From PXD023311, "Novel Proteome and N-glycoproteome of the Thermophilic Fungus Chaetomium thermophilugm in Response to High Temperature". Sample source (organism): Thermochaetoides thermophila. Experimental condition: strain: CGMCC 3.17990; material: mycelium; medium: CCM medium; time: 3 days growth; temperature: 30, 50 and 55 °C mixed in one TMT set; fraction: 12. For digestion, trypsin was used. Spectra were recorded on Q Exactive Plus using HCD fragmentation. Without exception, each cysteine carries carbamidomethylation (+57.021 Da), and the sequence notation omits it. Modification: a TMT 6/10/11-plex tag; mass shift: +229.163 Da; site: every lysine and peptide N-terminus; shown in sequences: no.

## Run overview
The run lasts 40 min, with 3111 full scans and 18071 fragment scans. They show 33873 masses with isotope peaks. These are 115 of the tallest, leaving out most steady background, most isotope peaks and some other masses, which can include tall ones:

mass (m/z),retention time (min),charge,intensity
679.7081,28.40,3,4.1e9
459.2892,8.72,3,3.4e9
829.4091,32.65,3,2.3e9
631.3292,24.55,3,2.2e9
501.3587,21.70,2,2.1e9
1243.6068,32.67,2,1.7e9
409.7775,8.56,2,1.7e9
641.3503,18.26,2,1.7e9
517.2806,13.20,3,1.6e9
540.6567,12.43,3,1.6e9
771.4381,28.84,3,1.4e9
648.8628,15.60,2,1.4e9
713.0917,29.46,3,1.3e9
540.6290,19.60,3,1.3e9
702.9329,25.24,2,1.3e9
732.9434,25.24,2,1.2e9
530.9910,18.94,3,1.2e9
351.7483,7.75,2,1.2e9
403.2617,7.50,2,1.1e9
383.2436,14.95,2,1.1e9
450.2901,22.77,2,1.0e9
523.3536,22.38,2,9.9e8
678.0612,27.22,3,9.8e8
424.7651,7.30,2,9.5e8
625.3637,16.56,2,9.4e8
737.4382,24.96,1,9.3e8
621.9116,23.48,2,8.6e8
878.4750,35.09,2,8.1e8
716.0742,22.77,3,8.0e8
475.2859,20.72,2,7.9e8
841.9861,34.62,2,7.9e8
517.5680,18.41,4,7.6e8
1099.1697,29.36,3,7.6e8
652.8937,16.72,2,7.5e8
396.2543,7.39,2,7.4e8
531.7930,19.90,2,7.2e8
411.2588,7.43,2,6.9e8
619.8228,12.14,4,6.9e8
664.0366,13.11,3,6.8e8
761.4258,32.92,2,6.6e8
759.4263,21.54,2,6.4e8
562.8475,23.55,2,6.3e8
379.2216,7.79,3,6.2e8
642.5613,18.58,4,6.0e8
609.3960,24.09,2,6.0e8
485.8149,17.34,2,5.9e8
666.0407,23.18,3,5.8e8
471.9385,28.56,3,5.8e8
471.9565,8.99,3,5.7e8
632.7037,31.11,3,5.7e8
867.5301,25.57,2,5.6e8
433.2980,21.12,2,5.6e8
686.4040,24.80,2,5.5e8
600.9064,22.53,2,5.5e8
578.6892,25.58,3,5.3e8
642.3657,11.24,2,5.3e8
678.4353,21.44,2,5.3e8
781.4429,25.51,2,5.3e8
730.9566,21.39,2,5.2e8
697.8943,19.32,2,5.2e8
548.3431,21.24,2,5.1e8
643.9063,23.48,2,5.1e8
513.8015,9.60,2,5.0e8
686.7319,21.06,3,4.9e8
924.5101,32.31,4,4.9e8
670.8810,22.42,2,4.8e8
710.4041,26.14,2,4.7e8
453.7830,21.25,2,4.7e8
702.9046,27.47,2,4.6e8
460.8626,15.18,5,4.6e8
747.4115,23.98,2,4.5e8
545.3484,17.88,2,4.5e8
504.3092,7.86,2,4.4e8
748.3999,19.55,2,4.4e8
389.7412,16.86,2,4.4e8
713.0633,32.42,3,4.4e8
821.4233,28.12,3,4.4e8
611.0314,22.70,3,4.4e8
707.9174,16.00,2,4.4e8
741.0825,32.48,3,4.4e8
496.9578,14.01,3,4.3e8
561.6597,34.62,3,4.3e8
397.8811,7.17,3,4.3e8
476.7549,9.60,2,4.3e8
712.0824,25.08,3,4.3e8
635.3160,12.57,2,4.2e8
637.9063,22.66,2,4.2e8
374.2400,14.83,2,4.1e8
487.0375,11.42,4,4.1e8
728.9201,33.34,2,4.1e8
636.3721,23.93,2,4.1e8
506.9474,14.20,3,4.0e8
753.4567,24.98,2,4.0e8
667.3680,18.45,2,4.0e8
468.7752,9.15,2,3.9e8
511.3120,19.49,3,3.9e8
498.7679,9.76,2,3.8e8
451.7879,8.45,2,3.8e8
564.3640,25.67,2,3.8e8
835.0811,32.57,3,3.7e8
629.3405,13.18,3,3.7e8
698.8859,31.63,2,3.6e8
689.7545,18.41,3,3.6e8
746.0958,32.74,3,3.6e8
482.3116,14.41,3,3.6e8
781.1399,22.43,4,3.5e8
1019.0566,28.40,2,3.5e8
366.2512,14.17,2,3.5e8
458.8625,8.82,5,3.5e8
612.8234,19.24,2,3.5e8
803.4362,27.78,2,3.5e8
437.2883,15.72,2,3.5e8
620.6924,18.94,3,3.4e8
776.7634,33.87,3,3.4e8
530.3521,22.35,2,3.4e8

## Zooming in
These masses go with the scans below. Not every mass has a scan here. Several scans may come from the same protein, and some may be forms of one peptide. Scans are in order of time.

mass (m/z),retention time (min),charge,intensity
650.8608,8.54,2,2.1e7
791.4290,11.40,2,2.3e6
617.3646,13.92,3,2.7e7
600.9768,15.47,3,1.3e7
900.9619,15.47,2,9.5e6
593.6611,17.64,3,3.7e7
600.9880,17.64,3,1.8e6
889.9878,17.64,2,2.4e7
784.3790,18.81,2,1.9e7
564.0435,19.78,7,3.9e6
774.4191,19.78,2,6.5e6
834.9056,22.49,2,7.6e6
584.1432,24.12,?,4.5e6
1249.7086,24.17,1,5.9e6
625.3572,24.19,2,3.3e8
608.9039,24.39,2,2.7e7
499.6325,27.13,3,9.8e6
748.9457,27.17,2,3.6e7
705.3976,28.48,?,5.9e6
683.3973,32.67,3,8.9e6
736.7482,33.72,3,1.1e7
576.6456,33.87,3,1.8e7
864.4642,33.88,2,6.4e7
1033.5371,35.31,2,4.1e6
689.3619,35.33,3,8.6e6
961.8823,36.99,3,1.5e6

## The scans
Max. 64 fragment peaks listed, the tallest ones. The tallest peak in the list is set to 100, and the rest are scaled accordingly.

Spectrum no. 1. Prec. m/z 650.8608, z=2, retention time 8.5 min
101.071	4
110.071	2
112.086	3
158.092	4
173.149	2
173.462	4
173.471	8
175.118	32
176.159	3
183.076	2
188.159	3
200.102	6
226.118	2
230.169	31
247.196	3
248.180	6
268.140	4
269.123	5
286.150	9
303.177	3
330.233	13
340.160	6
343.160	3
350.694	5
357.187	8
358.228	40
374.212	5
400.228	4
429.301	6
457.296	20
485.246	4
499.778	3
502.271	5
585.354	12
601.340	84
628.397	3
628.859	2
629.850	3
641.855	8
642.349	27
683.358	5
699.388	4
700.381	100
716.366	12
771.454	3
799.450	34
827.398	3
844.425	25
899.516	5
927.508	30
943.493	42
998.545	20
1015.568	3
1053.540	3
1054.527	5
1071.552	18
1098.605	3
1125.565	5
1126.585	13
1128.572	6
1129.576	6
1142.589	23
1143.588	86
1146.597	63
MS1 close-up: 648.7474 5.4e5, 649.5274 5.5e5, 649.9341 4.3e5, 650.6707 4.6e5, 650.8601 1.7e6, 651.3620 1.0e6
Proposed sequence: QVQDVQAQR
Certainty: 0.99
Protein: Putative calcium ion binding protein (CTHT_0015240, G0S1Y0, Chaetomium thermophilum)
Ion assignments: 175.12: y1, 303.18: y2, 374.21: y3, 502.27: y4, 601.34: y5, 716.37: y6, 844.43: y7, 943.49: y8, 358.23: b1, 457.30: b2, 585.35: b3, 700.38: b4, 799.45: b5, 927.51: b6, 998.55: b7, 158.09: y1-NH3, 286.15: y2-NH3, 357.19: y3-NH3, 485.25: y4-NH3, 827.40: y7-NH3, 683.36: b4-NH3, 330.23: a1, 429.30: a2, 771.45: a5, 899.52: a6, 641.86: parent-H2O^2+, 642.35: parent-NH3^2+, 200.10: int QA, 343.16: int VQD, 101.07: Q immonium, 112.09: R-NH3 immonium, 230.17: cleaved tag

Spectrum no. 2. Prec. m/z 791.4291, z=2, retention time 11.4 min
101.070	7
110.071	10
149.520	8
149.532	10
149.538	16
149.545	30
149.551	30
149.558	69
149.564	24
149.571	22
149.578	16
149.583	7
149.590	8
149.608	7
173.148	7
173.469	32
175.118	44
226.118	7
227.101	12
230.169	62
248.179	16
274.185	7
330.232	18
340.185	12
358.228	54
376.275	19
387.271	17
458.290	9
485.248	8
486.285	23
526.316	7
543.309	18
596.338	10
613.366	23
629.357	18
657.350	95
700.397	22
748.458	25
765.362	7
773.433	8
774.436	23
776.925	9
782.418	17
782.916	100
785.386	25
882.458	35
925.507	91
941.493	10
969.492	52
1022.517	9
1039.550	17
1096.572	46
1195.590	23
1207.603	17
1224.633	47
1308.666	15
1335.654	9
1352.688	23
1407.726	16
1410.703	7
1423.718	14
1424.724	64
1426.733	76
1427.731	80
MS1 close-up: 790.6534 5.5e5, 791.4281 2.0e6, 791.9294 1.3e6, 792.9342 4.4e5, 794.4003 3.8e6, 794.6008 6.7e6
Proposed sequence: QQGNPQSPEIVR
Certainty: 0.99
Protein: WW domain-containing protein (CTHT_0065110, G0SG57, Chaetomium thermophilum)
Ion assignments: 175.12: y1, 274.19: y2, 387.27: y3, 613.37: y5, 700.40: y6, 925.51: y8, 1039.55: y9, 1096.57: y10, 1224.63: y11, 358.23: b1, 486.29: b2, 543.31: b3, 657.35: b4, 882.46: b6, 969.49: b7, 1195.59: b9, 1308.67: b10, 1407.73: b11, 596.34: y5-NH3, 1022.52: y9-NH3, 1207.60: y11-NH3, 330.23: a1, 458.29: a2, 629.36: a4, 941.49: a7, 782.42: parent-H2O^2+, 782.92: parent-NH3^2+, 226.12: int PQ, 227.10: int PE, 340.19: int PEI, 101.07: Q immonium, 230.17: cleaved tag

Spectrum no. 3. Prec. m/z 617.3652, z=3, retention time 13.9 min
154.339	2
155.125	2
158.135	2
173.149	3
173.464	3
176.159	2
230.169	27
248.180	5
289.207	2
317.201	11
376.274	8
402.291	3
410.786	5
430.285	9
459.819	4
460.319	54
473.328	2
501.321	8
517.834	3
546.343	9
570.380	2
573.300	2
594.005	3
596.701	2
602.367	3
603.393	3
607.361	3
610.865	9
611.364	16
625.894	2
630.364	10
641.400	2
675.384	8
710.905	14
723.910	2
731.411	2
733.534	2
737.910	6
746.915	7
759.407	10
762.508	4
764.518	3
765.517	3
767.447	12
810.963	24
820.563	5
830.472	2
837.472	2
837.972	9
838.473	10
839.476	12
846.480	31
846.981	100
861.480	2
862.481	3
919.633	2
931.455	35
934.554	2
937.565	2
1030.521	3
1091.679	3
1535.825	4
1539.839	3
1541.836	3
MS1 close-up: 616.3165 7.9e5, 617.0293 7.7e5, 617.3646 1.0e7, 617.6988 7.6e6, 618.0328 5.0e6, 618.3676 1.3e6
Proposed sequence: SLAEEGDVSKK
Certainty: 0.99
Protein: Putative GTP-binding protein (CTHT_0004810, G0RXZ2, Chaetomium thermophilum)
Ion assignments: 376.27: y1, 733.53: y2, 820.56: y3, 410.79: y3^2+, 919.63: y4, 460.32: y4^2+, 517.83: y5^2+, 1091.68: y6, 546.34: y6^2+, 610.87: y7^2+, 675.38: y8^2+, 710.91: y9^2+, 767.45: y10^2+, 317.20: b1, 430.29: b2, 501.32: b3, 630.36: b4, 759.41: b5, 931.46: b7, 1030.52: b8, 737.91: b10^2+, 289.21: a1, 402.29: a2, 473.33: a3, 602.37: a4, 731.41: a5, 611.36: parent-H2O^3+, 230.17: cleaved tag

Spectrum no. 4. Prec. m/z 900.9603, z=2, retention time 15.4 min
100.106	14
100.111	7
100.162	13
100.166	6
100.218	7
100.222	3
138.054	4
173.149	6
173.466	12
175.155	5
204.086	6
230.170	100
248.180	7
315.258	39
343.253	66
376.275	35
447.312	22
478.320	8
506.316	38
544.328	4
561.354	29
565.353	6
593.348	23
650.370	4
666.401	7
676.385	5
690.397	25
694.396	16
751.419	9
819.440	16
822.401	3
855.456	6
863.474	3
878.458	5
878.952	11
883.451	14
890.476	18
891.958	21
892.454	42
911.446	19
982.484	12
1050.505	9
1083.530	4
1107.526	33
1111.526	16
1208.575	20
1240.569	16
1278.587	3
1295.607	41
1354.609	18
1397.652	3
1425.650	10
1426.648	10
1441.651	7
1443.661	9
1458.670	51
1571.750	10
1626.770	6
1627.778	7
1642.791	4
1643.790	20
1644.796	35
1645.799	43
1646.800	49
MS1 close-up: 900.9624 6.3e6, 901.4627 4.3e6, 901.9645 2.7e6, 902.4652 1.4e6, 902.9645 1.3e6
Proposed sequence: IYSTGCAEENAK
Certainty: 0.99
Protein: Mitochondrial genome maintenance protein MGM101 (CTHT_0044670, G0S960, Chaetomium thermophilum)
Ion assignments: 376.28: y1, 447.31: y2, 561.35: y3, 690.40: y4, 819.44: y5, 890.48: y6, 1050.51: y7, 1107.53: y8, 1208.58: y9, 1295.61: y10, 1458.67: y11, 343.25: b1, 506.32: b2, 593.35: b3, 694.40: b4, 751.42: b5, 911.45: b6, 982.48: b7, 1111.53: b8, 1240.57: b9, 1354.61: b10, 1425.65: b11, 544.33: y3-NH3, 1278.59: y10-NH3, 1441.65: y11-NH3, 676.39: b4-H2O, 315.26: a1, 478.32: a2, 565.35: a3, 666.40: a4, 883.45: a6, 1083.53: a8, 1397.65: a11, 891.96: parent-H2O^2+, 892.45: parent-NH3^2+, 230.17: cleaved tag, 1426.65: b11 isotope

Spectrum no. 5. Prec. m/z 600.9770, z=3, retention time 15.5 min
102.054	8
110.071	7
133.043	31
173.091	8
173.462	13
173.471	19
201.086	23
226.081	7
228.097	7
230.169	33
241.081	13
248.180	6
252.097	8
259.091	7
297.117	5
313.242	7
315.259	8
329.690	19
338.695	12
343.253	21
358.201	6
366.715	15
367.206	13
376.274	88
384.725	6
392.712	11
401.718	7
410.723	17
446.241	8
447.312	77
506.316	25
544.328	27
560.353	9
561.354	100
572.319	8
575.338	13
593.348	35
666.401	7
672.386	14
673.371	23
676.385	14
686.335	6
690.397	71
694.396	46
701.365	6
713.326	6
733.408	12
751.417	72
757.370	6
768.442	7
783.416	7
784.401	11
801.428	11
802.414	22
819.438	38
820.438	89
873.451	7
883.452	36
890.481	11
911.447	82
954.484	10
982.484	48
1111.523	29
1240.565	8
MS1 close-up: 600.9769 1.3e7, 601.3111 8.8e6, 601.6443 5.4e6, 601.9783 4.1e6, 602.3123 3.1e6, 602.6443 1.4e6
The same neutral mass as scan 4, in a different charge state and at about the same time. The peaks in common include scan 4's b8, b9, y1, y2, y3, y4, y5 and y6.
Proposed sequence: IYSTGCAEENAK
Certainty: 0.99
Protein: Mitochondrial genome maintenance protein MGM101 (CTHT_0044670, G0S960, Chaetomium thermophilum)
Ion assignments: 376.27: y1, 447.31: y2, 561.35: y3, 690.40: y4, 819.44: y5, 890.48: y6, 343.25: b1, 506.32: b2, 593.35: b3, 694.40: b4, 751.42: b5, 911.45: b6, 982.48: b7, 1111.52: b8, 1240.57: b9, 544.33: y3-NH3, 672.39: y4-H2O, 673.37: y4-NH3, 801.43: y5-H2O, 802.41: y5-NH3, 873.45: y6-NH3, 575.34: b3-H2O, 676.39: b4-H2O, 733.41: b5-H2O, 315.26: a1, 666.40: a4, 883.45: a6, 954.48: a7, 173.09: int AE-CO, 201.09: int AE, 241.08: int EE-H2O, 259.09: int EE, 102.05: E immonium, 133.04: C(cam) immonium, 230.17: cleaved tag

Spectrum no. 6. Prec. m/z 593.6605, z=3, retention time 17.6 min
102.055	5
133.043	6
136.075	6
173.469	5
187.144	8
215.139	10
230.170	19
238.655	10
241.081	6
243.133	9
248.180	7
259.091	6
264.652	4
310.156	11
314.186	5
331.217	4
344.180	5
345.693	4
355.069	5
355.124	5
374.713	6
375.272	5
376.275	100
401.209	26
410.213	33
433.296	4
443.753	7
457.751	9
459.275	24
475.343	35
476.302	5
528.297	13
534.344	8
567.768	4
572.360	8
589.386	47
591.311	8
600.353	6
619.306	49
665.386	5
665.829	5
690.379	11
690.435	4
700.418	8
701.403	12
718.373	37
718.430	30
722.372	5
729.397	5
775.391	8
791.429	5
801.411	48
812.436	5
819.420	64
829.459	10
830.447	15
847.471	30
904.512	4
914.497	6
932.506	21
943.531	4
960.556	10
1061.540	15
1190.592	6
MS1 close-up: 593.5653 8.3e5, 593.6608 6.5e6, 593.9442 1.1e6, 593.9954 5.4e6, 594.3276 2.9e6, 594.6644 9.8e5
Proposed sequence: TQCVTLEENVK
Certainty: 0.99
Protein: 3-isopropylmalate dehydratase (CTHT_0030240, G0S3Q4, Chaetomium thermophilum)
Ion assignments: 376.28: y1, 475.34: y2, 589.39: y3, 718.43: y4, 847.47: y5, 960.56: y6, 331.22: b1, 459.28: b2, 619.31: b3, 718.37: b4, 819.42: b5, 932.51: b6, 1061.54: b7, 1190.59: b8, 572.36: y3-NH3, 700.42: y4-H2O, 701.40: y4-NH3, 829.46: y5-H2O, 830.45: y5-NH3, 943.53: y6-NH3, 801.41: b5-H2O, 914.50: b6-H2O, 591.31: a3, 690.38: a4, 791.43: a5, 904.51: a6, 187.14: int TL-CO, 215.14: int TL, 241.08: int EE-H2O, 243.13: int LE, 259.09: int EE, 344.18: int TLE, 102.06: E immonium, 133.04: C(cam) immonium, 230.17: cleaved tag

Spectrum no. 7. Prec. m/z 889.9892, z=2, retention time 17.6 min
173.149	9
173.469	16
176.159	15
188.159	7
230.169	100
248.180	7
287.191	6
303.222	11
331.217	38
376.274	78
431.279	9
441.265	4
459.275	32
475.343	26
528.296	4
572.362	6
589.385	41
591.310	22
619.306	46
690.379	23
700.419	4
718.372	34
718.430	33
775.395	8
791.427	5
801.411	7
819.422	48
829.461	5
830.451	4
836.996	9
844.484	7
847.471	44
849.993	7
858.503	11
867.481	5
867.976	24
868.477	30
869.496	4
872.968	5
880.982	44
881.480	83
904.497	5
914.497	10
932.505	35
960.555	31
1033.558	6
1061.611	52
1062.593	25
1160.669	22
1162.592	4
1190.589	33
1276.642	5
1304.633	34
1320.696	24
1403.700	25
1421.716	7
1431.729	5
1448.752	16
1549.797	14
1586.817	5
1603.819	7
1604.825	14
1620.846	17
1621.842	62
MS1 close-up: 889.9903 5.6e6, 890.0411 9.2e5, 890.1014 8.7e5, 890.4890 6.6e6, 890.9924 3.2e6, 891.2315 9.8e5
Same neutral mass as scan 6, in a different charge state and at about the same time. Shared peaks include that scan's b6, b8, y1, y2, y3, y4, y5 and y6.
Proposed sequence: TQCVTLEENVK
Certainty: 0.99
Protein: 3-isopropylmalate dehydratase (CTHT_0030240, G0S3Q4, Chaetomium thermophilum)
Ion assignments: 376.27: y1, 475.34: y2, 589.39: y3, 718.43: y4, 847.47: y5, 960.56: y6, 1061.61: y7, 1160.67: y8, 1320.70: y9, 1448.75: y10, 331.22: b1, 459.28: b2, 619.31: b3, 718.37: b4, 819.42: b5, 932.51: b6, 1190.59: b8, 1304.63: b9, 1403.70: b10, 572.36: y3-NH3, 700.42: y4-H2O, 829.46: y5-H2O, 830.45: y5-NH3, 1431.73: y10-NH3, 441.27: b2-H2O, 801.41: b5-H2O, 914.50: b6-H2O, 303.22: a1, 431.28: a2, 591.31: a3, 690.38: a4, 791.43: a5, 1162.59: a8, 1276.64: a9, 880.98: parent-H2O^2+, 881.48: parent-NH3^2+, 230.17: cleaved tag

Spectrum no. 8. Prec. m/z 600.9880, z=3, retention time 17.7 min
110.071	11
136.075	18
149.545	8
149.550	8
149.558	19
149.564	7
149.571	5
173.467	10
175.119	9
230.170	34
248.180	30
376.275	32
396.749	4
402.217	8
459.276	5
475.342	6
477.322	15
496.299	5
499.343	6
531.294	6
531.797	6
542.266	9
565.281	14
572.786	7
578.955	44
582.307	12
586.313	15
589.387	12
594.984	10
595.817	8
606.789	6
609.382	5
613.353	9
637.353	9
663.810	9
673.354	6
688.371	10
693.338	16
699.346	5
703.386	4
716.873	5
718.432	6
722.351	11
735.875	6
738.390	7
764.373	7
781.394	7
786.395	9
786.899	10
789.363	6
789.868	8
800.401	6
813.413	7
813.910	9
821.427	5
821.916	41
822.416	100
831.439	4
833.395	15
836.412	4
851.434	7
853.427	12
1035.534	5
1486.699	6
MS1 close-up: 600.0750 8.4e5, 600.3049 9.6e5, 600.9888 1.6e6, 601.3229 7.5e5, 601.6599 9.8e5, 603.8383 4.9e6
Proposed sequence: TQCVTLEENVK + a sodium ion in place of a proton (+21.982 Da) (site open)
Certainty: 0.40
Protein: 3-isopropylmalate dehydratase (CTHT_0030240, G0S3Q4, Chaetomium thermophilum), if the peptide is right
Ion assignments: 376.28: y1, 475.34: y2, 589.39: y3, 718.43: y4, 735.88: y10^2+, 459.28: b2, 594.98: parent-H2O^3+, 230.17: cleaved tag

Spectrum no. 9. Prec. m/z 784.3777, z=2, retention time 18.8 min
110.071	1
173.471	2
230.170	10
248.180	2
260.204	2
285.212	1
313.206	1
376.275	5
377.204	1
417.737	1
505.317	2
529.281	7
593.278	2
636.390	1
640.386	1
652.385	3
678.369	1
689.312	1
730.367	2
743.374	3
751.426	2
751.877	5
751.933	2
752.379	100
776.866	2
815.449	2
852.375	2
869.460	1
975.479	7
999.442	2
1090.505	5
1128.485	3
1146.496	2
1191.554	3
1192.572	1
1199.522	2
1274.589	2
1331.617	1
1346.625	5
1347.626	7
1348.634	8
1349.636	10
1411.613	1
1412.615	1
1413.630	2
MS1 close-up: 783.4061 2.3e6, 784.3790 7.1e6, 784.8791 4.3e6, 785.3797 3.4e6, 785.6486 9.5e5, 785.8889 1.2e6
Proposed sequence: M[+15.9949]TDCYFEK
Certainty: 0.90
Protein: Mitochondrial genome maintenance protein MGM101 (CTHT_0044670, G0S960, Chaetomium thermophilum)
Ion assignments: 376.28: y1, 505.32: y2, 652.39: y3, 815.45: y4, 975.48: y5, 1090.51: y6, 1191.55: y7, 377.20: b1, 593.28: b3, 529.28: b3-CH4SO, 689.31: b4-CH4SO, 852.38: b5-CH4SO, 999.44: b6-CH4SO, 1128.49: b7-CH4SO, 752.38: parent-CH4SO^2+, 230.17: cleaved tag

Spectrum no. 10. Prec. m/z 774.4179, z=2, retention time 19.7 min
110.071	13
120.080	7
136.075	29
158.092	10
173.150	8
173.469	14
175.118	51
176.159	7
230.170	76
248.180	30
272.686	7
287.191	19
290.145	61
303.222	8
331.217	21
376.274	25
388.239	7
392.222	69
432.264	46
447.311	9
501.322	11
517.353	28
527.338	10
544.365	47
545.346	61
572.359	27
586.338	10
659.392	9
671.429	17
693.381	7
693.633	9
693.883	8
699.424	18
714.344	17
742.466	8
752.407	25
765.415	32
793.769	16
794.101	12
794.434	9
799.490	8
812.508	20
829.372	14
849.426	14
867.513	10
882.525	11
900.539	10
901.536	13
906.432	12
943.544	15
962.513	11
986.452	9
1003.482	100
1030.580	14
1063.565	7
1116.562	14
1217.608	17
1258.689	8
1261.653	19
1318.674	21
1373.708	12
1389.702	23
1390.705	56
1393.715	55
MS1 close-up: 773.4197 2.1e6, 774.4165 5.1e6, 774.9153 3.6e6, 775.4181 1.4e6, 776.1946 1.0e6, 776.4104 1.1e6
Proposed sequence: GPTTILMSSQGAR
Certainty: 0.90
Protein: Altered inheritance of mitochondria protein 24, mitochondrial (CTHT_0050020, G0SBE8, Chaetomium thermophilum)
Ion assignments: 175.12: y1, 849.43: y8, 962.51: y9, 1063.57: y10, 1261.65: y12, 287.19: b1, 586.34: b4, 699.42: b5, 812.51: b6, 943.54: b7, 1030.58: b8, 158.09: y1-NH3, 671.43: a5, 765.42: parent-H2O^2+, 230.17: cleaved tag
Likely interfering peptide: TTIPPQYLDDR (2+, m/z 774.41): 290.15: y2, 432.26: b2, 545.35: b3, 867.51: b6, 906.43: y7, 1003.48: y8, 1116.56: y9, 1217.61: y10, 1258.69: b9, 1373.71: b10

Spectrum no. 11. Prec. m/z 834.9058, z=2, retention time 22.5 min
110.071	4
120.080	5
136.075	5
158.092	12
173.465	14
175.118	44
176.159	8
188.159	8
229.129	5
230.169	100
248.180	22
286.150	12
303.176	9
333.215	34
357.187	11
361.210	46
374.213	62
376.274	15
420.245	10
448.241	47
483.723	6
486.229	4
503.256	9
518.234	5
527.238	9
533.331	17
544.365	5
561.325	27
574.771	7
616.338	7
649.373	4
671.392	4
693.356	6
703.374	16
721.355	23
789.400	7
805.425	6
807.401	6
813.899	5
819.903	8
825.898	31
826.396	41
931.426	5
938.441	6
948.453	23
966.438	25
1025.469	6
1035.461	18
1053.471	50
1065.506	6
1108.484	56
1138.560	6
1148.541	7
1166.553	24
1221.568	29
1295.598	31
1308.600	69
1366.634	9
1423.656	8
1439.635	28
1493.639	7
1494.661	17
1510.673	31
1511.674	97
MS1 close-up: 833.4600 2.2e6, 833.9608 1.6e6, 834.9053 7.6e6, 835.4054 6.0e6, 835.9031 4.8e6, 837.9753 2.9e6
Proposed sequence: MSICNMSIEAGAR
Certainty: 0.99
Protein: 3-isopropylmalate dehydratase (CTHT_0030240, G0S3Q4, Chaetomium thermophilum)
Ion assignments: 175.12: y1, 303.18: y3, 374.21: y4, 503.26: y5, 616.34: y6, 703.37: y7, 948.45: y9, 1108.48: y10, 1221.57: y11, 1308.60: y12, 361.21: b1, 448.24: b2, 561.33: b3, 721.36: b4, 966.44: b6, 1053.47: b7, 1166.55: b8, 1295.60: b9, 1366.63: b10, 1423.66: b11, 158.09: y1-NH3, 229.13: y2-NH3, 286.15: y3-NH3, 357.19: y4-NH3, 486.23: y5-NH3, 931.43: y9-NH3, 1035.46: b7-H2O, 1148.54: b8-H2O, 333.22: a1, 420.25: a2, 533.33: a3, 693.36: a4, 938.44: a6, 1025.47: a7, 1138.56: a8, 825.90: parent-H2O^2+, 826.40: parent-NH3^2+, 230.17: cleaved tag

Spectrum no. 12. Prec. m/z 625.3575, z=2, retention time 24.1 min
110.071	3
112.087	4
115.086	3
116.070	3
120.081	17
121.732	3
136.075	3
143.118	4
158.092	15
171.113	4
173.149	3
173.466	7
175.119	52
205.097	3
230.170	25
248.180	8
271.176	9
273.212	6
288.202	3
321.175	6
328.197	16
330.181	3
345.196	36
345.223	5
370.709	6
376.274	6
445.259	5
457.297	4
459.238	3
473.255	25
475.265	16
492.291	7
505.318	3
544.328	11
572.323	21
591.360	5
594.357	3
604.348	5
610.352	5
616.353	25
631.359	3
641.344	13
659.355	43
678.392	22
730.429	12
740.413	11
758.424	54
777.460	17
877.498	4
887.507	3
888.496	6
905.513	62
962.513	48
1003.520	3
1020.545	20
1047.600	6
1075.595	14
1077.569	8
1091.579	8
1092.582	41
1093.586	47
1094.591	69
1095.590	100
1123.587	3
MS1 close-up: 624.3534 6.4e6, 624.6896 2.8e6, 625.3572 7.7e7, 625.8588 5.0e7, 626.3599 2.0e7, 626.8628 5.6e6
Proposed sequence: DQVSVFGLR
Certainty: 0.99
Protein: Small ribosomal subunit protein eS24 (CTHT_0041970.2, P0CU28, Chaetomium thermophilum)
Ion assignments: 175.12: y1, 288.20: y2, 345.22: y3, 492.29: y4, 591.36: y5, 678.39: y6, 777.46: y7, 905.51: y8, 345.20: b1, 473.26: b2, 572.32: b3, 659.36: b4, 758.42: b5, 962.51: b7, 1075.60: b8, 158.09: y1-NH3, 271.18: y2-NH3, 328.20: y3-NH3, 475.27: y4-NH3, 887.51: y8-H2O, 888.50: y8-NH3, 641.34: b4-H2O, 740.41: b5-H2O, 445.26: a2, 544.33: a3, 631.36: a4, 730.43: a5, 1047.60: a8, 616.35: parent-H2O^2+, 143.12: int GL-CO, 171.11: int GL, 205.10: int FG, 112.09: R-NH3 immonium, 120.08: F immonium, 230.17: cleaved tag

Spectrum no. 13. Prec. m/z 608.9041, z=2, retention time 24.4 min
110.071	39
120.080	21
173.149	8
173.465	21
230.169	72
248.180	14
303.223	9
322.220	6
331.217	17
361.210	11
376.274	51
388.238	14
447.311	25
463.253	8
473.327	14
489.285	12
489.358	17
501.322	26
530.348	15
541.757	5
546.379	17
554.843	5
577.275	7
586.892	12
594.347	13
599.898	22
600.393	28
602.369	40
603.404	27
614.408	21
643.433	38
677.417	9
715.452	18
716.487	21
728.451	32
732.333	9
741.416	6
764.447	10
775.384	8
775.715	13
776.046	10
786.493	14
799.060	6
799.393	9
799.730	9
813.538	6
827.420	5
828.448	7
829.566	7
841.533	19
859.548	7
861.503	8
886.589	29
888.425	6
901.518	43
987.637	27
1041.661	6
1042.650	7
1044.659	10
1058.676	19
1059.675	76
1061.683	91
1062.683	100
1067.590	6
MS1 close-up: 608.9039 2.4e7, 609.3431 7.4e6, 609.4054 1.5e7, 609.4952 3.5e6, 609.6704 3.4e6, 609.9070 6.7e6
Proposed sequence: TGLLNLK
Certainty: 0.99
Protein: Uncharacterized protein (CTHT_0014990, G0S1V7, Chaetomium thermophilum)
Ion assignments: 376.27: y1, 489.36: y2, 603.40: y3, 716.49: y4, 829.57: y5, 886.59: y6, 331.22: b1, 388.24: b2, 501.32: b3, 614.41: b4, 728.45: b5, 841.53: b6, 303.22: a1, 473.33: a3, 813.54: a6, 599.90: parent-H2O^2+, 600.39: parent-NH3^2+, 230.17: cleaved tag

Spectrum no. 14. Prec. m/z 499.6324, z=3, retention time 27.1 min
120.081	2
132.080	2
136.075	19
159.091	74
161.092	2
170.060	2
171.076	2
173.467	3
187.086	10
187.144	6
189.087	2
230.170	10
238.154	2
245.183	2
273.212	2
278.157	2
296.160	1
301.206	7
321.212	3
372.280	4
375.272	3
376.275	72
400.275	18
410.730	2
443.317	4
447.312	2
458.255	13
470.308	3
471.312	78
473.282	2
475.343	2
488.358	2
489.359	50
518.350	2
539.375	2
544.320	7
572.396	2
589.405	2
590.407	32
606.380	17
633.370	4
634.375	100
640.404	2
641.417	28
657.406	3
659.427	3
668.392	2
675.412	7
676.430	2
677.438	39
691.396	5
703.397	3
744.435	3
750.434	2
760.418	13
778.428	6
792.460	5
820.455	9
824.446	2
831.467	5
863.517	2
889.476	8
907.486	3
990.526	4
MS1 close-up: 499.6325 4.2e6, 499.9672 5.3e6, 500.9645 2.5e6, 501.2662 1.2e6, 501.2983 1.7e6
Proposed sequence: AVAYWSTLK
Certainty: 0.99
Protein: 3-isopropylmalate dehydratase (CTHT_0030240, G0S3Q4, Chaetomium thermophilum)
Ion assignments: 376.28: y1, 489.36: y2, 245.18: y2^2+, 590.41: y3, 677.44: y4, 863.52: y5, 301.21: b1, 400.28: b2, 471.31: b3, 634.38: b4, 820.46: b5, 907.49: b6, 572.40: y3-H2O, 659.43: y4-H2O, 889.48: b6-H2O, 990.53: b7-H2O, 273.21: a1, 372.28: a2, 443.32: a3, 606.38: a4, 792.46: a5, 161.09: int ST-CO, 171.08: int ST-H2O, 189.09: int ST, 136.08: Y immonium, 159.09: W immonium, 230.17: cleaved tag

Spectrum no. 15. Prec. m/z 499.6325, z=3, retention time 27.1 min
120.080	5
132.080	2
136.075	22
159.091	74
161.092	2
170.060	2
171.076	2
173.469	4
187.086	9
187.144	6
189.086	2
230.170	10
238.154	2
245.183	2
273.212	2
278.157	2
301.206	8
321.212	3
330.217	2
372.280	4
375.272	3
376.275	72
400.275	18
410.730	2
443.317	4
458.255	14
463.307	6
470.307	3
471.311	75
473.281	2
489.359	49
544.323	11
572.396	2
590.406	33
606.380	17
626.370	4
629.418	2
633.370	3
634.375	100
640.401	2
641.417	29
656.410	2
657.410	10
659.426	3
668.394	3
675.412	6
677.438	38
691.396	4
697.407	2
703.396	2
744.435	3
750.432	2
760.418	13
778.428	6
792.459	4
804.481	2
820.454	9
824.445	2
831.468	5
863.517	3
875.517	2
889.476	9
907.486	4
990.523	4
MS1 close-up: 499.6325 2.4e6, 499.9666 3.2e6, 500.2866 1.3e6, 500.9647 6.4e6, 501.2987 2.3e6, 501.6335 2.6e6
The same precursor as scan 14 and at about the same time. Shared peaks include scan 14's b5, b6, y1, y2, y2^2+, y3, y4 and y5.
Proposed sequence: AVAYWSTLK
Certainty: 0.99
Protein: 3-isopropylmalate dehydratase (CTHT_0030240, G0S3Q4, Chaetomium thermophilum)
Ion assignments: 376.28: y1, 489.36: y2, 245.18: y2^2+, 590.41: y3, 677.44: y4, 863.52: y5, 301.21: b1, 400.28: b2, 471.31: b3, 634.38: b4, 820.45: b5, 907.49: b6, 572.40: y3-H2O, 659.43: y4-H2O, 330.22: y4-H2O^2+, 889.48: b6-H2O, 990.52: b7-H2O, 273.21: a1, 372.28: a2, 443.32: a3, 606.38: a4, 792.46: a5, 161.09: int ST-CO, 171.08: int ST-H2O, 189.09: int ST, 136.08: Y immonium, 159.09: W immonium, 230.17: cleaved tag

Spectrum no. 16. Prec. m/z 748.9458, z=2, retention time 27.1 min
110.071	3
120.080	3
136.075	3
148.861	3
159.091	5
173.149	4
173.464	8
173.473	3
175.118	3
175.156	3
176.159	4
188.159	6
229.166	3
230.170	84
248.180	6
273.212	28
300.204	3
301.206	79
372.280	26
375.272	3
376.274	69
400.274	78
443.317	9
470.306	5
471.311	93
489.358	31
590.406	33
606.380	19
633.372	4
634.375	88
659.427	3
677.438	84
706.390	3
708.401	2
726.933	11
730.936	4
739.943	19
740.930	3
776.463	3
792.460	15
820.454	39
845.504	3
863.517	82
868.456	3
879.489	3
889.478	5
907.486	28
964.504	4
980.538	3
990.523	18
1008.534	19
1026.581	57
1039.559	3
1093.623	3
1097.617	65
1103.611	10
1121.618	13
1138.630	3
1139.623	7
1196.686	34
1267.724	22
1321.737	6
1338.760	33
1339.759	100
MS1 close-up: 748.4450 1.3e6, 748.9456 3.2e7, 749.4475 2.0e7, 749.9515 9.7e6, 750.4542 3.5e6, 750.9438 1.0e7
Same neutral mass as scan 15, in a different charge state and at about the same time. Shared peaks include scan 15's b4, b5, b6, y1, y2, y3, y4 and y5.
Proposed sequence: AVAYWSTLK
Certainty: 0.99
Protein: 3-isopropylmalate dehydratase (CTHT_0030240, G0S3Q4, Chaetomium thermophilum)
Ion assignments: 376.27: y1, 489.36: y2, 590.41: y3, 677.44: y4, 863.52: y5, 1026.58: y6, 1097.62: y7, 1196.69: y8, 301.21: b1, 400.27: b2, 471.31: b3, 634.38: b4, 820.45: b5, 907.49: b6, 1008.53: b7, 1121.62: b8, 659.43: y4-H2O, 845.50: y5-H2O, 889.48: b6-H2O, 990.52: b7-H2O, 1103.61: b8-H2O, 273.21: a1, 372.28: a2, 443.32: a3, 606.38: a4, 792.46: a5, 879.49: a6, 980.54: a7, 1093.62: a8, 739.94: parent-H2O^2+, 136.08: Y immonium, 159.09: W immonium, 230.17: cleaved tag

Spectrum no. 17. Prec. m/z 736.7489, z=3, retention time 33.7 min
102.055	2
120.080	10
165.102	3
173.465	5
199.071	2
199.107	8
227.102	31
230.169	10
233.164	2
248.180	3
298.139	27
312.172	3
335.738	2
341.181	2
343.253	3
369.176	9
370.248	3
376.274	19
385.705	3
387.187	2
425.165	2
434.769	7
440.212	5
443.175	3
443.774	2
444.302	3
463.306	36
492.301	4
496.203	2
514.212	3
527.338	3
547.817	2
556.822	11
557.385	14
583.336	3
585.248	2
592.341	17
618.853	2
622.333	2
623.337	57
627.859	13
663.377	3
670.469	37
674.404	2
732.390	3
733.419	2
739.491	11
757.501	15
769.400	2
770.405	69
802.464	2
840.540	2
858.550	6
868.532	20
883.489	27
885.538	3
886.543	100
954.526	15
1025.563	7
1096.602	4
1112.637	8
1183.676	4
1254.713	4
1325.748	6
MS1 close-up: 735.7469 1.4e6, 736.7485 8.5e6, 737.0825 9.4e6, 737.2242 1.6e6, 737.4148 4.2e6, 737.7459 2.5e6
Proposed sequence: LTLISEPEAAALFCSK
Certainty: 0.99
Protein: Uncharacterized protein (CTHT_0014990, G0S1V7, Chaetomium thermophilum)
Ion assignments: 376.27: y1, 463.31: y2, 623.34: y3, 312.17: y3^2+, 770.41: y4, 385.71: y4^2+, 883.49: y5, 954.53: y6, 1025.56: y7, 1096.60: y8, 343.25: b1, 444.30: b2, 557.39: b3, 670.47: b4, 757.50: b5, 886.54: b6, 1112.64: b8, 1183.68: b9, 1254.71: b10, 1325.75: b11, 739.49: b5-H2O, 868.53: b6-H2O, 858.55: a6, 199.11: int EP-CO, 227.10: int EP, 298.14: int PEA, 369.18: int PEAA, 440.21: int PEAAA, 443.18: int SEPE, 102.06: E immonium, 120.08: F immonium, 230.17: cleaved tag
Likely interfering peptide: SPLFQQFGETLSGVTTIR (3+, m/z 737.41): 527.34: b3, 674.40: b4, 733.42: y7, 802.46: b5

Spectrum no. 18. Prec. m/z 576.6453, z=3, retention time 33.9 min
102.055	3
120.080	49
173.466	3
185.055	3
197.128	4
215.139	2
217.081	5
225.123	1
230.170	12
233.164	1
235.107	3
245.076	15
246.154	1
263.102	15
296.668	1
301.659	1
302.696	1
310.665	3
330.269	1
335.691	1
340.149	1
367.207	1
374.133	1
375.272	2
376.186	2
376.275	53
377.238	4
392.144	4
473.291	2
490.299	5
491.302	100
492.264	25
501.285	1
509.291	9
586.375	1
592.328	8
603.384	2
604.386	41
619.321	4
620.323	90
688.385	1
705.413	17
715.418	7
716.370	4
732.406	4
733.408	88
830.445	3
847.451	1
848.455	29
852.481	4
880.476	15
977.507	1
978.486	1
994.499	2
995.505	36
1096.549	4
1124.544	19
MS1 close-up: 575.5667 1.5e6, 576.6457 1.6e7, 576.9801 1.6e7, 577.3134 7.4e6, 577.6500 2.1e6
Proposed sequence: FDQLFDELDK
Certainty: 0.99
Protein: Putative calcium ion binding protein (CTHT_0015240, G0S1Y0, Chaetomium thermophilum)
Ion assignments: 376.28: y1, 491.30: y2, 246.15: y2^2+, 604.39: y3, 302.70: y3^2+, 848.46: y5, 377.24: b1, 492.26: b2, 620.32: b3, 733.41: b4, 880.48: b5, 995.51: b6, 1124.54: b7, 473.29: y2-H2O, 586.38: y3-H2O, 715.42: y4-H2O, 830.45: y5-H2O, 592.33: a3, 705.41: a4, 852.48: a5, 1096.55: a7, 217.08: int DE-CO, 235.11: int FD-CO, 245.08: int DE, 263.10: int FD, 374.13: int FDE-H2O, 376.19: int LFD, 392.14: int FDE, 102.06: E immonium, 120.08: F immonium, 230.17: cleaved tag

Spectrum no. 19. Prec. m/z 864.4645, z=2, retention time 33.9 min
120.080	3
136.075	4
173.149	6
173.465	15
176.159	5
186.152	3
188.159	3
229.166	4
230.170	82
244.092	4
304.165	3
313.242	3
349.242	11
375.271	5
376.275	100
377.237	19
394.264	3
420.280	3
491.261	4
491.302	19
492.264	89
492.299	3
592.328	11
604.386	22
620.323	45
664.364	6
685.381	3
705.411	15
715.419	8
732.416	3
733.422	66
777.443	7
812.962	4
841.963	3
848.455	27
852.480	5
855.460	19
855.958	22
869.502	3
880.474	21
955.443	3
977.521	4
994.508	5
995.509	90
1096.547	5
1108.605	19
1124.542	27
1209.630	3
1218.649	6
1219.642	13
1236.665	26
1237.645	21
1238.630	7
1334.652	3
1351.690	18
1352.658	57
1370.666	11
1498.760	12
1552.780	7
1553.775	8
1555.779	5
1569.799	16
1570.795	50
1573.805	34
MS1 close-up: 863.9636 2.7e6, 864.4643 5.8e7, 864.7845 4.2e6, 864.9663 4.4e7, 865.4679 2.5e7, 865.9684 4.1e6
The same neutral mass as scan 18, at another charge and at about the same time. The peaks in common include that scan's b3, b5, b6, b7, y1, y2, y3 and y5.
Proposed sequence: FDQLFDELDK
Certainty: 0.99
Protein: Putative calcium ion binding protein (CTHT_0015240, G0S1Y0, Chaetomium thermophilum)
Ion assignments: 376.28: y1, 491.30: y2, 604.39: y3, 848.46: y5, 1108.61: y7, 1236.67: y8, 1351.69: y9, 377.24: b1, 492.26: b2, 620.32: b3, 880.47: b5, 995.51: b6, 1124.54: b7, 1352.66: b9, 715.42: y4-H2O, 977.52: y6-H2O, 1218.65: y8-H2O, 1334.65: b9-H2O, 349.24: a1, 592.33: a3, 852.48: a5, 1096.55: a7, 855.46: parent-H2O^2+, 855.96: parent-NH3^2+, 244.09: int DQ, 120.08: F immonium, 230.17: cleaved tag

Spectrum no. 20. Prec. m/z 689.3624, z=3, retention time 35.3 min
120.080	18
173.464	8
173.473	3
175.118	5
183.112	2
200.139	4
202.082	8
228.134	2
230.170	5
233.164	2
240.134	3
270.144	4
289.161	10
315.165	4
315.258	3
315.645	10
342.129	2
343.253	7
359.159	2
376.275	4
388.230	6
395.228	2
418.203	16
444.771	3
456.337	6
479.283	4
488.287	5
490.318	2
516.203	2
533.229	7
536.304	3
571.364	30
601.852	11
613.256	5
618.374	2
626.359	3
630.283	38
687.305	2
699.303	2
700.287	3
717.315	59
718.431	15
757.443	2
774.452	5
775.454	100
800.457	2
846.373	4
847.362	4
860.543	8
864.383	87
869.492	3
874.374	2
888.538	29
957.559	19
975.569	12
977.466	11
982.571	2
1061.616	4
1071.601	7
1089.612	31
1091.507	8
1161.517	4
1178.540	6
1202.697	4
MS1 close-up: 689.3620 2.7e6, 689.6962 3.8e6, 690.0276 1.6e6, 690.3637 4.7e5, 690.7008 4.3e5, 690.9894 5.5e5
Proposed sequence: IIDFGLSNLFSPDENR
Certainty: 0.99
Protein: non-specific serine/threonine protein kinase (CTHT_0041130, G0SA62, Chaetomium thermophilum)
Ion assignments: 175.12: y1, 289.16: y2, 418.20: y3, 533.23: y4, 630.28: y5, 315.65: y5^2+, 717.32: y6, 359.16: y6^2+, 864.38: y7, 977.47: y8, 1091.51: y9, 1178.54: y10, 343.25: b1, 456.34: b2, 571.36: b3, 718.43: b4, 775.45: b5, 888.54: b6, 975.57: b7, 1089.61: b8, 1202.70: b9, 516.20: y4-NH3, 613.26: y5-NH3, 699.30: y6-H2O, 700.29: y6-NH3, 846.37: y7-H2O, 847.36: y7-NH3, 1161.52: y10-NH3, 757.44: b5-H2O, 957.56: b7-H2O, 1071.60: b8-H2O, 315.26: a1, 860.54: a6, 1061.62: a8, 200.14: int NL-CO, 202.08: int SN, 228.13: int NL, 315.17: int LSN, 342.13: int PDE, 120.08: F immonium, 230.17: cleaved tag

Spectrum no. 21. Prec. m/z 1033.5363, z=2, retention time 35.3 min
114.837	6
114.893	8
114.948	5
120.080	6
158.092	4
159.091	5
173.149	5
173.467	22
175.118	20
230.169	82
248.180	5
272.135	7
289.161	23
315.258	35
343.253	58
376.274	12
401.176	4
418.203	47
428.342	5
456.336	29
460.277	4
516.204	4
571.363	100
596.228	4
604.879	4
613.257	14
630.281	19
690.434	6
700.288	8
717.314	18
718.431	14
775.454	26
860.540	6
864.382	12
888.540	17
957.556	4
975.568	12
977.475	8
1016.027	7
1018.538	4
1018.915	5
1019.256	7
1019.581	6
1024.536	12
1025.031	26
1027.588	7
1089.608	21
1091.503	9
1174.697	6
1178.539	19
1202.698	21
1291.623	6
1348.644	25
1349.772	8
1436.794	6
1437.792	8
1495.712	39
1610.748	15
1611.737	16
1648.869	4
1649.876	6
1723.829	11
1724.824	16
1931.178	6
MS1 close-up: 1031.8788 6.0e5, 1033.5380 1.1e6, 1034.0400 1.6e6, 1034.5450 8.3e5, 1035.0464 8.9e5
The same neutral mass as scan 20, in a different charge state and at about the same time. Shared peaks include that scan's y1, y2, y3, y5, y6, y7, y9 and y10.
Proposed sequence: IIDFGLSNLFSPDENR
Certainty: 0.99
Protein: non-specific serine/threonine protein kinase (CTHT_0041130, G0SA62, Chaetomium thermophilum)
Ion assignments: 175.12: y1, 289.16: y2, 418.20: y3, 630.28: y5, 717.31: y6, 864.38: y7, 1091.50: y9, 1178.54: y10, 1291.62: y11, 1348.64: y12, 1495.71: y13, 1610.75: y14, 1723.83: y15, 343.25: b1, 456.34: b2, 571.36: b3, 718.43: b4, 775.45: b5, 888.54: b6, 975.57: b7, 1089.61: b8, 1202.70: b9, 1349.77: b10, 1436.79: b11, 1648.87: b13, 158.09: y1-NH3, 272.14: y2-NH3, 401.18: y3-NH3, 516.20: y4-NH3, 613.26: y5-NH3, 700.29: y6-NH3, 957.56: b7-H2O, 315.26: a1, 428.34: a2, 690.43: a4, 860.54: a6, 1174.70: a9, 1024.54: parent-H2O^2+, 1025.03: parent-NH3^2+, 120.08: F immonium, 230.17: cleaved tag, 1437.79: b11 isotope, 1649.88: b13 isotope, 1724.82: y15 isotope

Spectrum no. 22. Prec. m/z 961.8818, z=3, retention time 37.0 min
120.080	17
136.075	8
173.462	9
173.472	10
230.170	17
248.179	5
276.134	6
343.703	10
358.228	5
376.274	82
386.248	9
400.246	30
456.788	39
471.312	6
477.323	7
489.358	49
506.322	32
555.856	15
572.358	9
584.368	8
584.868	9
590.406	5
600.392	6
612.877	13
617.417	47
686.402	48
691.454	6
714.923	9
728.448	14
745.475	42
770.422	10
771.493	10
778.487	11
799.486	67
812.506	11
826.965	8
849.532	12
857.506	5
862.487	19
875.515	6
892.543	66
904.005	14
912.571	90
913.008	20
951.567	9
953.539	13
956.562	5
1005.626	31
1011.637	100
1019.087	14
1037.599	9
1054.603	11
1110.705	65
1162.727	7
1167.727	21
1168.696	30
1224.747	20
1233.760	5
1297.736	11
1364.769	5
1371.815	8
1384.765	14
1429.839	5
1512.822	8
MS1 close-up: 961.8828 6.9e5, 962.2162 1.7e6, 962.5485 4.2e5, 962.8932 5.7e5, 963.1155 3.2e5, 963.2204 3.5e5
Proposed sequence: TLQNILVVGGFGASEYLFQQIK
Certainty: 0.99
Protein: Uncharacterized protein (CTHT_0014990, G0S1V7, Chaetomium thermophilum)
Ion assignments: 376.27: y1, 489.36: y2, 617.42: y3, 745.48: y4, 892.54: y5, 1005.63: y6, 1168.70: y7, 1297.74: y8, 1384.77: y9, 1512.82: y11, 572.36: b3, 686.40: b4, 799.49: b5, 912.57: b6, 1011.64: b7, 1110.71: b8, 1167.73: b9, 1224.75: b10, 1371.82: b11, 600.39: y3-NH3, 728.45: y4-NH3, 875.52: y5-NH3, 771.49: a5, 276.13: int FQ, 120.08: F immonium, 136.08: Y immonium, 230.17: cleaved tag

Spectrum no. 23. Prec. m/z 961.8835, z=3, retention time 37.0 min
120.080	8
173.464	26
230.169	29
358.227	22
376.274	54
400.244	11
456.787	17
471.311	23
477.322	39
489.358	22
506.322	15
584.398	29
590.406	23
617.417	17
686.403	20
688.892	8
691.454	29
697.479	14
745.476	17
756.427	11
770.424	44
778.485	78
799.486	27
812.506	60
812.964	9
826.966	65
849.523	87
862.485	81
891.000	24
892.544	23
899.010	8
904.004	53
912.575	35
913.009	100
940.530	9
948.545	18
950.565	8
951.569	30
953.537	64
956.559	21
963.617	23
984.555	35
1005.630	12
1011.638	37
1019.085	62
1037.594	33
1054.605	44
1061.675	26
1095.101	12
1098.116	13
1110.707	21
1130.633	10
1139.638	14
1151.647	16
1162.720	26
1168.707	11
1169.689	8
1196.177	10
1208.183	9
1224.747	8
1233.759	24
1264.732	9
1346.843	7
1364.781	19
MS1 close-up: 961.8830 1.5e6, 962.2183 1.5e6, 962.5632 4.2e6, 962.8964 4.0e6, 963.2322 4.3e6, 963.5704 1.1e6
The same precursor as scan 22 and at about the same time. Recurring here: scan 22's b8, b10, y1, y2, y3, y4, y5 and y6.
Proposed sequence: TLQNILVVGGFGASEYLFQQIK
Certainty: 0.99
Protein: Uncharacterized protein (CTHT_0014990, G0S1V7, Chaetomium thermophilum)
Ion assignments: 376.27: y1, 489.36: y2, 617.42: y3, 745.48: y4, 892.54: y5, 1005.63: y6, 686.40: b4, 799.49: b5, 912.58: b6, 1011.64: b7, 1110.71: b8, 1224.75: b10, 120.08: F immonium, 230.17: cleaved tag

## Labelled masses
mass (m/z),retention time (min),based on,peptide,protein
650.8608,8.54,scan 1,QVQDVQAQR,Putative calcium ion binding protein (G0S1Y0)
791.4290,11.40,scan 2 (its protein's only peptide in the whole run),QQGNPQSPEIVR,WW domain-containing protein (G0SG57) (rests on one peptide)
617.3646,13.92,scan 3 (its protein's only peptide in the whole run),SLAEEGDVSKK,Putative GTP-binding protein (G0RXZ2) (rests on one peptide)
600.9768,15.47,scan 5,IYSTGCAEENAK,Mitochondrial genome maintenance protein MGM101 (G0S960)
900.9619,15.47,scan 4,IYSTGCAEENAK,Mitochondrial genome maintenance protein MGM101 (G0S960)
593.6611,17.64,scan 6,TQCVTLEENVK,3-isopropylmalate dehydratase (G0S3Q4)
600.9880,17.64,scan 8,"TQCVTLEENVK plus a sodium ion in place of a proton (+21.982 Da), site not determined (only a guess)","3-isopropylmalate dehydratase (G0S3Q4), if the peptide is right"
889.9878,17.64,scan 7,TQCVTLEENVK,3-isopropylmalate dehydratase (G0S3Q4)
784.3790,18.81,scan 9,M[+15.9949]TDCYFEK,Mitochondrial genome maintenance protein MGM101 (G0S960)
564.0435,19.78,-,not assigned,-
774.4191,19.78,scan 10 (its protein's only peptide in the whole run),GPTTILMSSQGAR,"Altered inheritance of mitochondria protein 24, mitochondrial (G0SBE8) (rests on one peptide)"
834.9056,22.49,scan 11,MSICNMSIEAGAR,3-isopropylmalate dehydratase (G0S3Q4)
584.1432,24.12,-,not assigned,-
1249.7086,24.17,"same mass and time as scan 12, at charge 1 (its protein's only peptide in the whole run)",DQVSVFGLR,CTHT_0041970.2 (rests on one peptide)
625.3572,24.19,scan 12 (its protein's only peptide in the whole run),DQVSVFGLR,CTHT_0041970.2 (rests on one peptide)
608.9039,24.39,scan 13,TGLLNLK,Uncharacterized protein (G0S1V7)
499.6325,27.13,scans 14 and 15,AVAYWSTLK,3-isopropylmalate dehydratase (G0S3Q4)
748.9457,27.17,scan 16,AVAYWSTLK,3-isopropylmalate dehydratase (G0S3Q4)
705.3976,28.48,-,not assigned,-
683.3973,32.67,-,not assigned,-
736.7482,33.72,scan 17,LTLISEPEAAALFCSK,Uncharacterized protein (G0S1V7)
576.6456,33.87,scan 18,FDQLFDELDK,Putative calcium ion binding protein (G0S1Y0)
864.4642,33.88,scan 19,FDQLFDELDK,Putative calcium ion binding protein (G0S1Y0)
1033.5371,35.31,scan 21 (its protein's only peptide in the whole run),IIDFGLSNLFSPDENR,non-specific serine/threonine protein kinase (G0SA62) (rests on one peptide)
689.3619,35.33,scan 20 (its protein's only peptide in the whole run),IIDFGLSNLFSPDENR,non-specific serine/threonine protein kinase (G0SA62) (rests on one peptide)
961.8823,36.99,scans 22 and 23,TLQNILVVGGFGASEYLFQQIK,Uncharacterized protein (G0S1V7)

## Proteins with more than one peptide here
- Scans 1, 18 and 19: 2 peptides of Putative calcium ion binding protein (CTHT_0015240, G0S1Y0, Chaetomium thermophilum). These scans cover residues 299-308 and 536-544 of its 1274 residues.
- Scans 4, 5 and 9: 2 peptides of Mitochondrial genome maintenance protein MGM101 (CTHT_0044670, G0S960, Chaetomium thermophilum). These scans cover residues 34-53 of its 447 residues.
- Scans 6, 7, 11, 14, 15 and 16: 3 peptides of 3-isopropylmalate dehydratase (CTHT_0030240, G0S3Q4, Chaetomium thermophilum). These scans cover residues 93-103, 229-241 and 272-280 of its 783 residues. Scan 8 may belong here too.
- Scans 13, 17, 22 and 23: 3 peptides of Uncharacterized protein (CTHT_0014990, G0S1V7, Chaetomium thermophilum). These scans cover residues 386-408 and 559-580 of its 773 residues.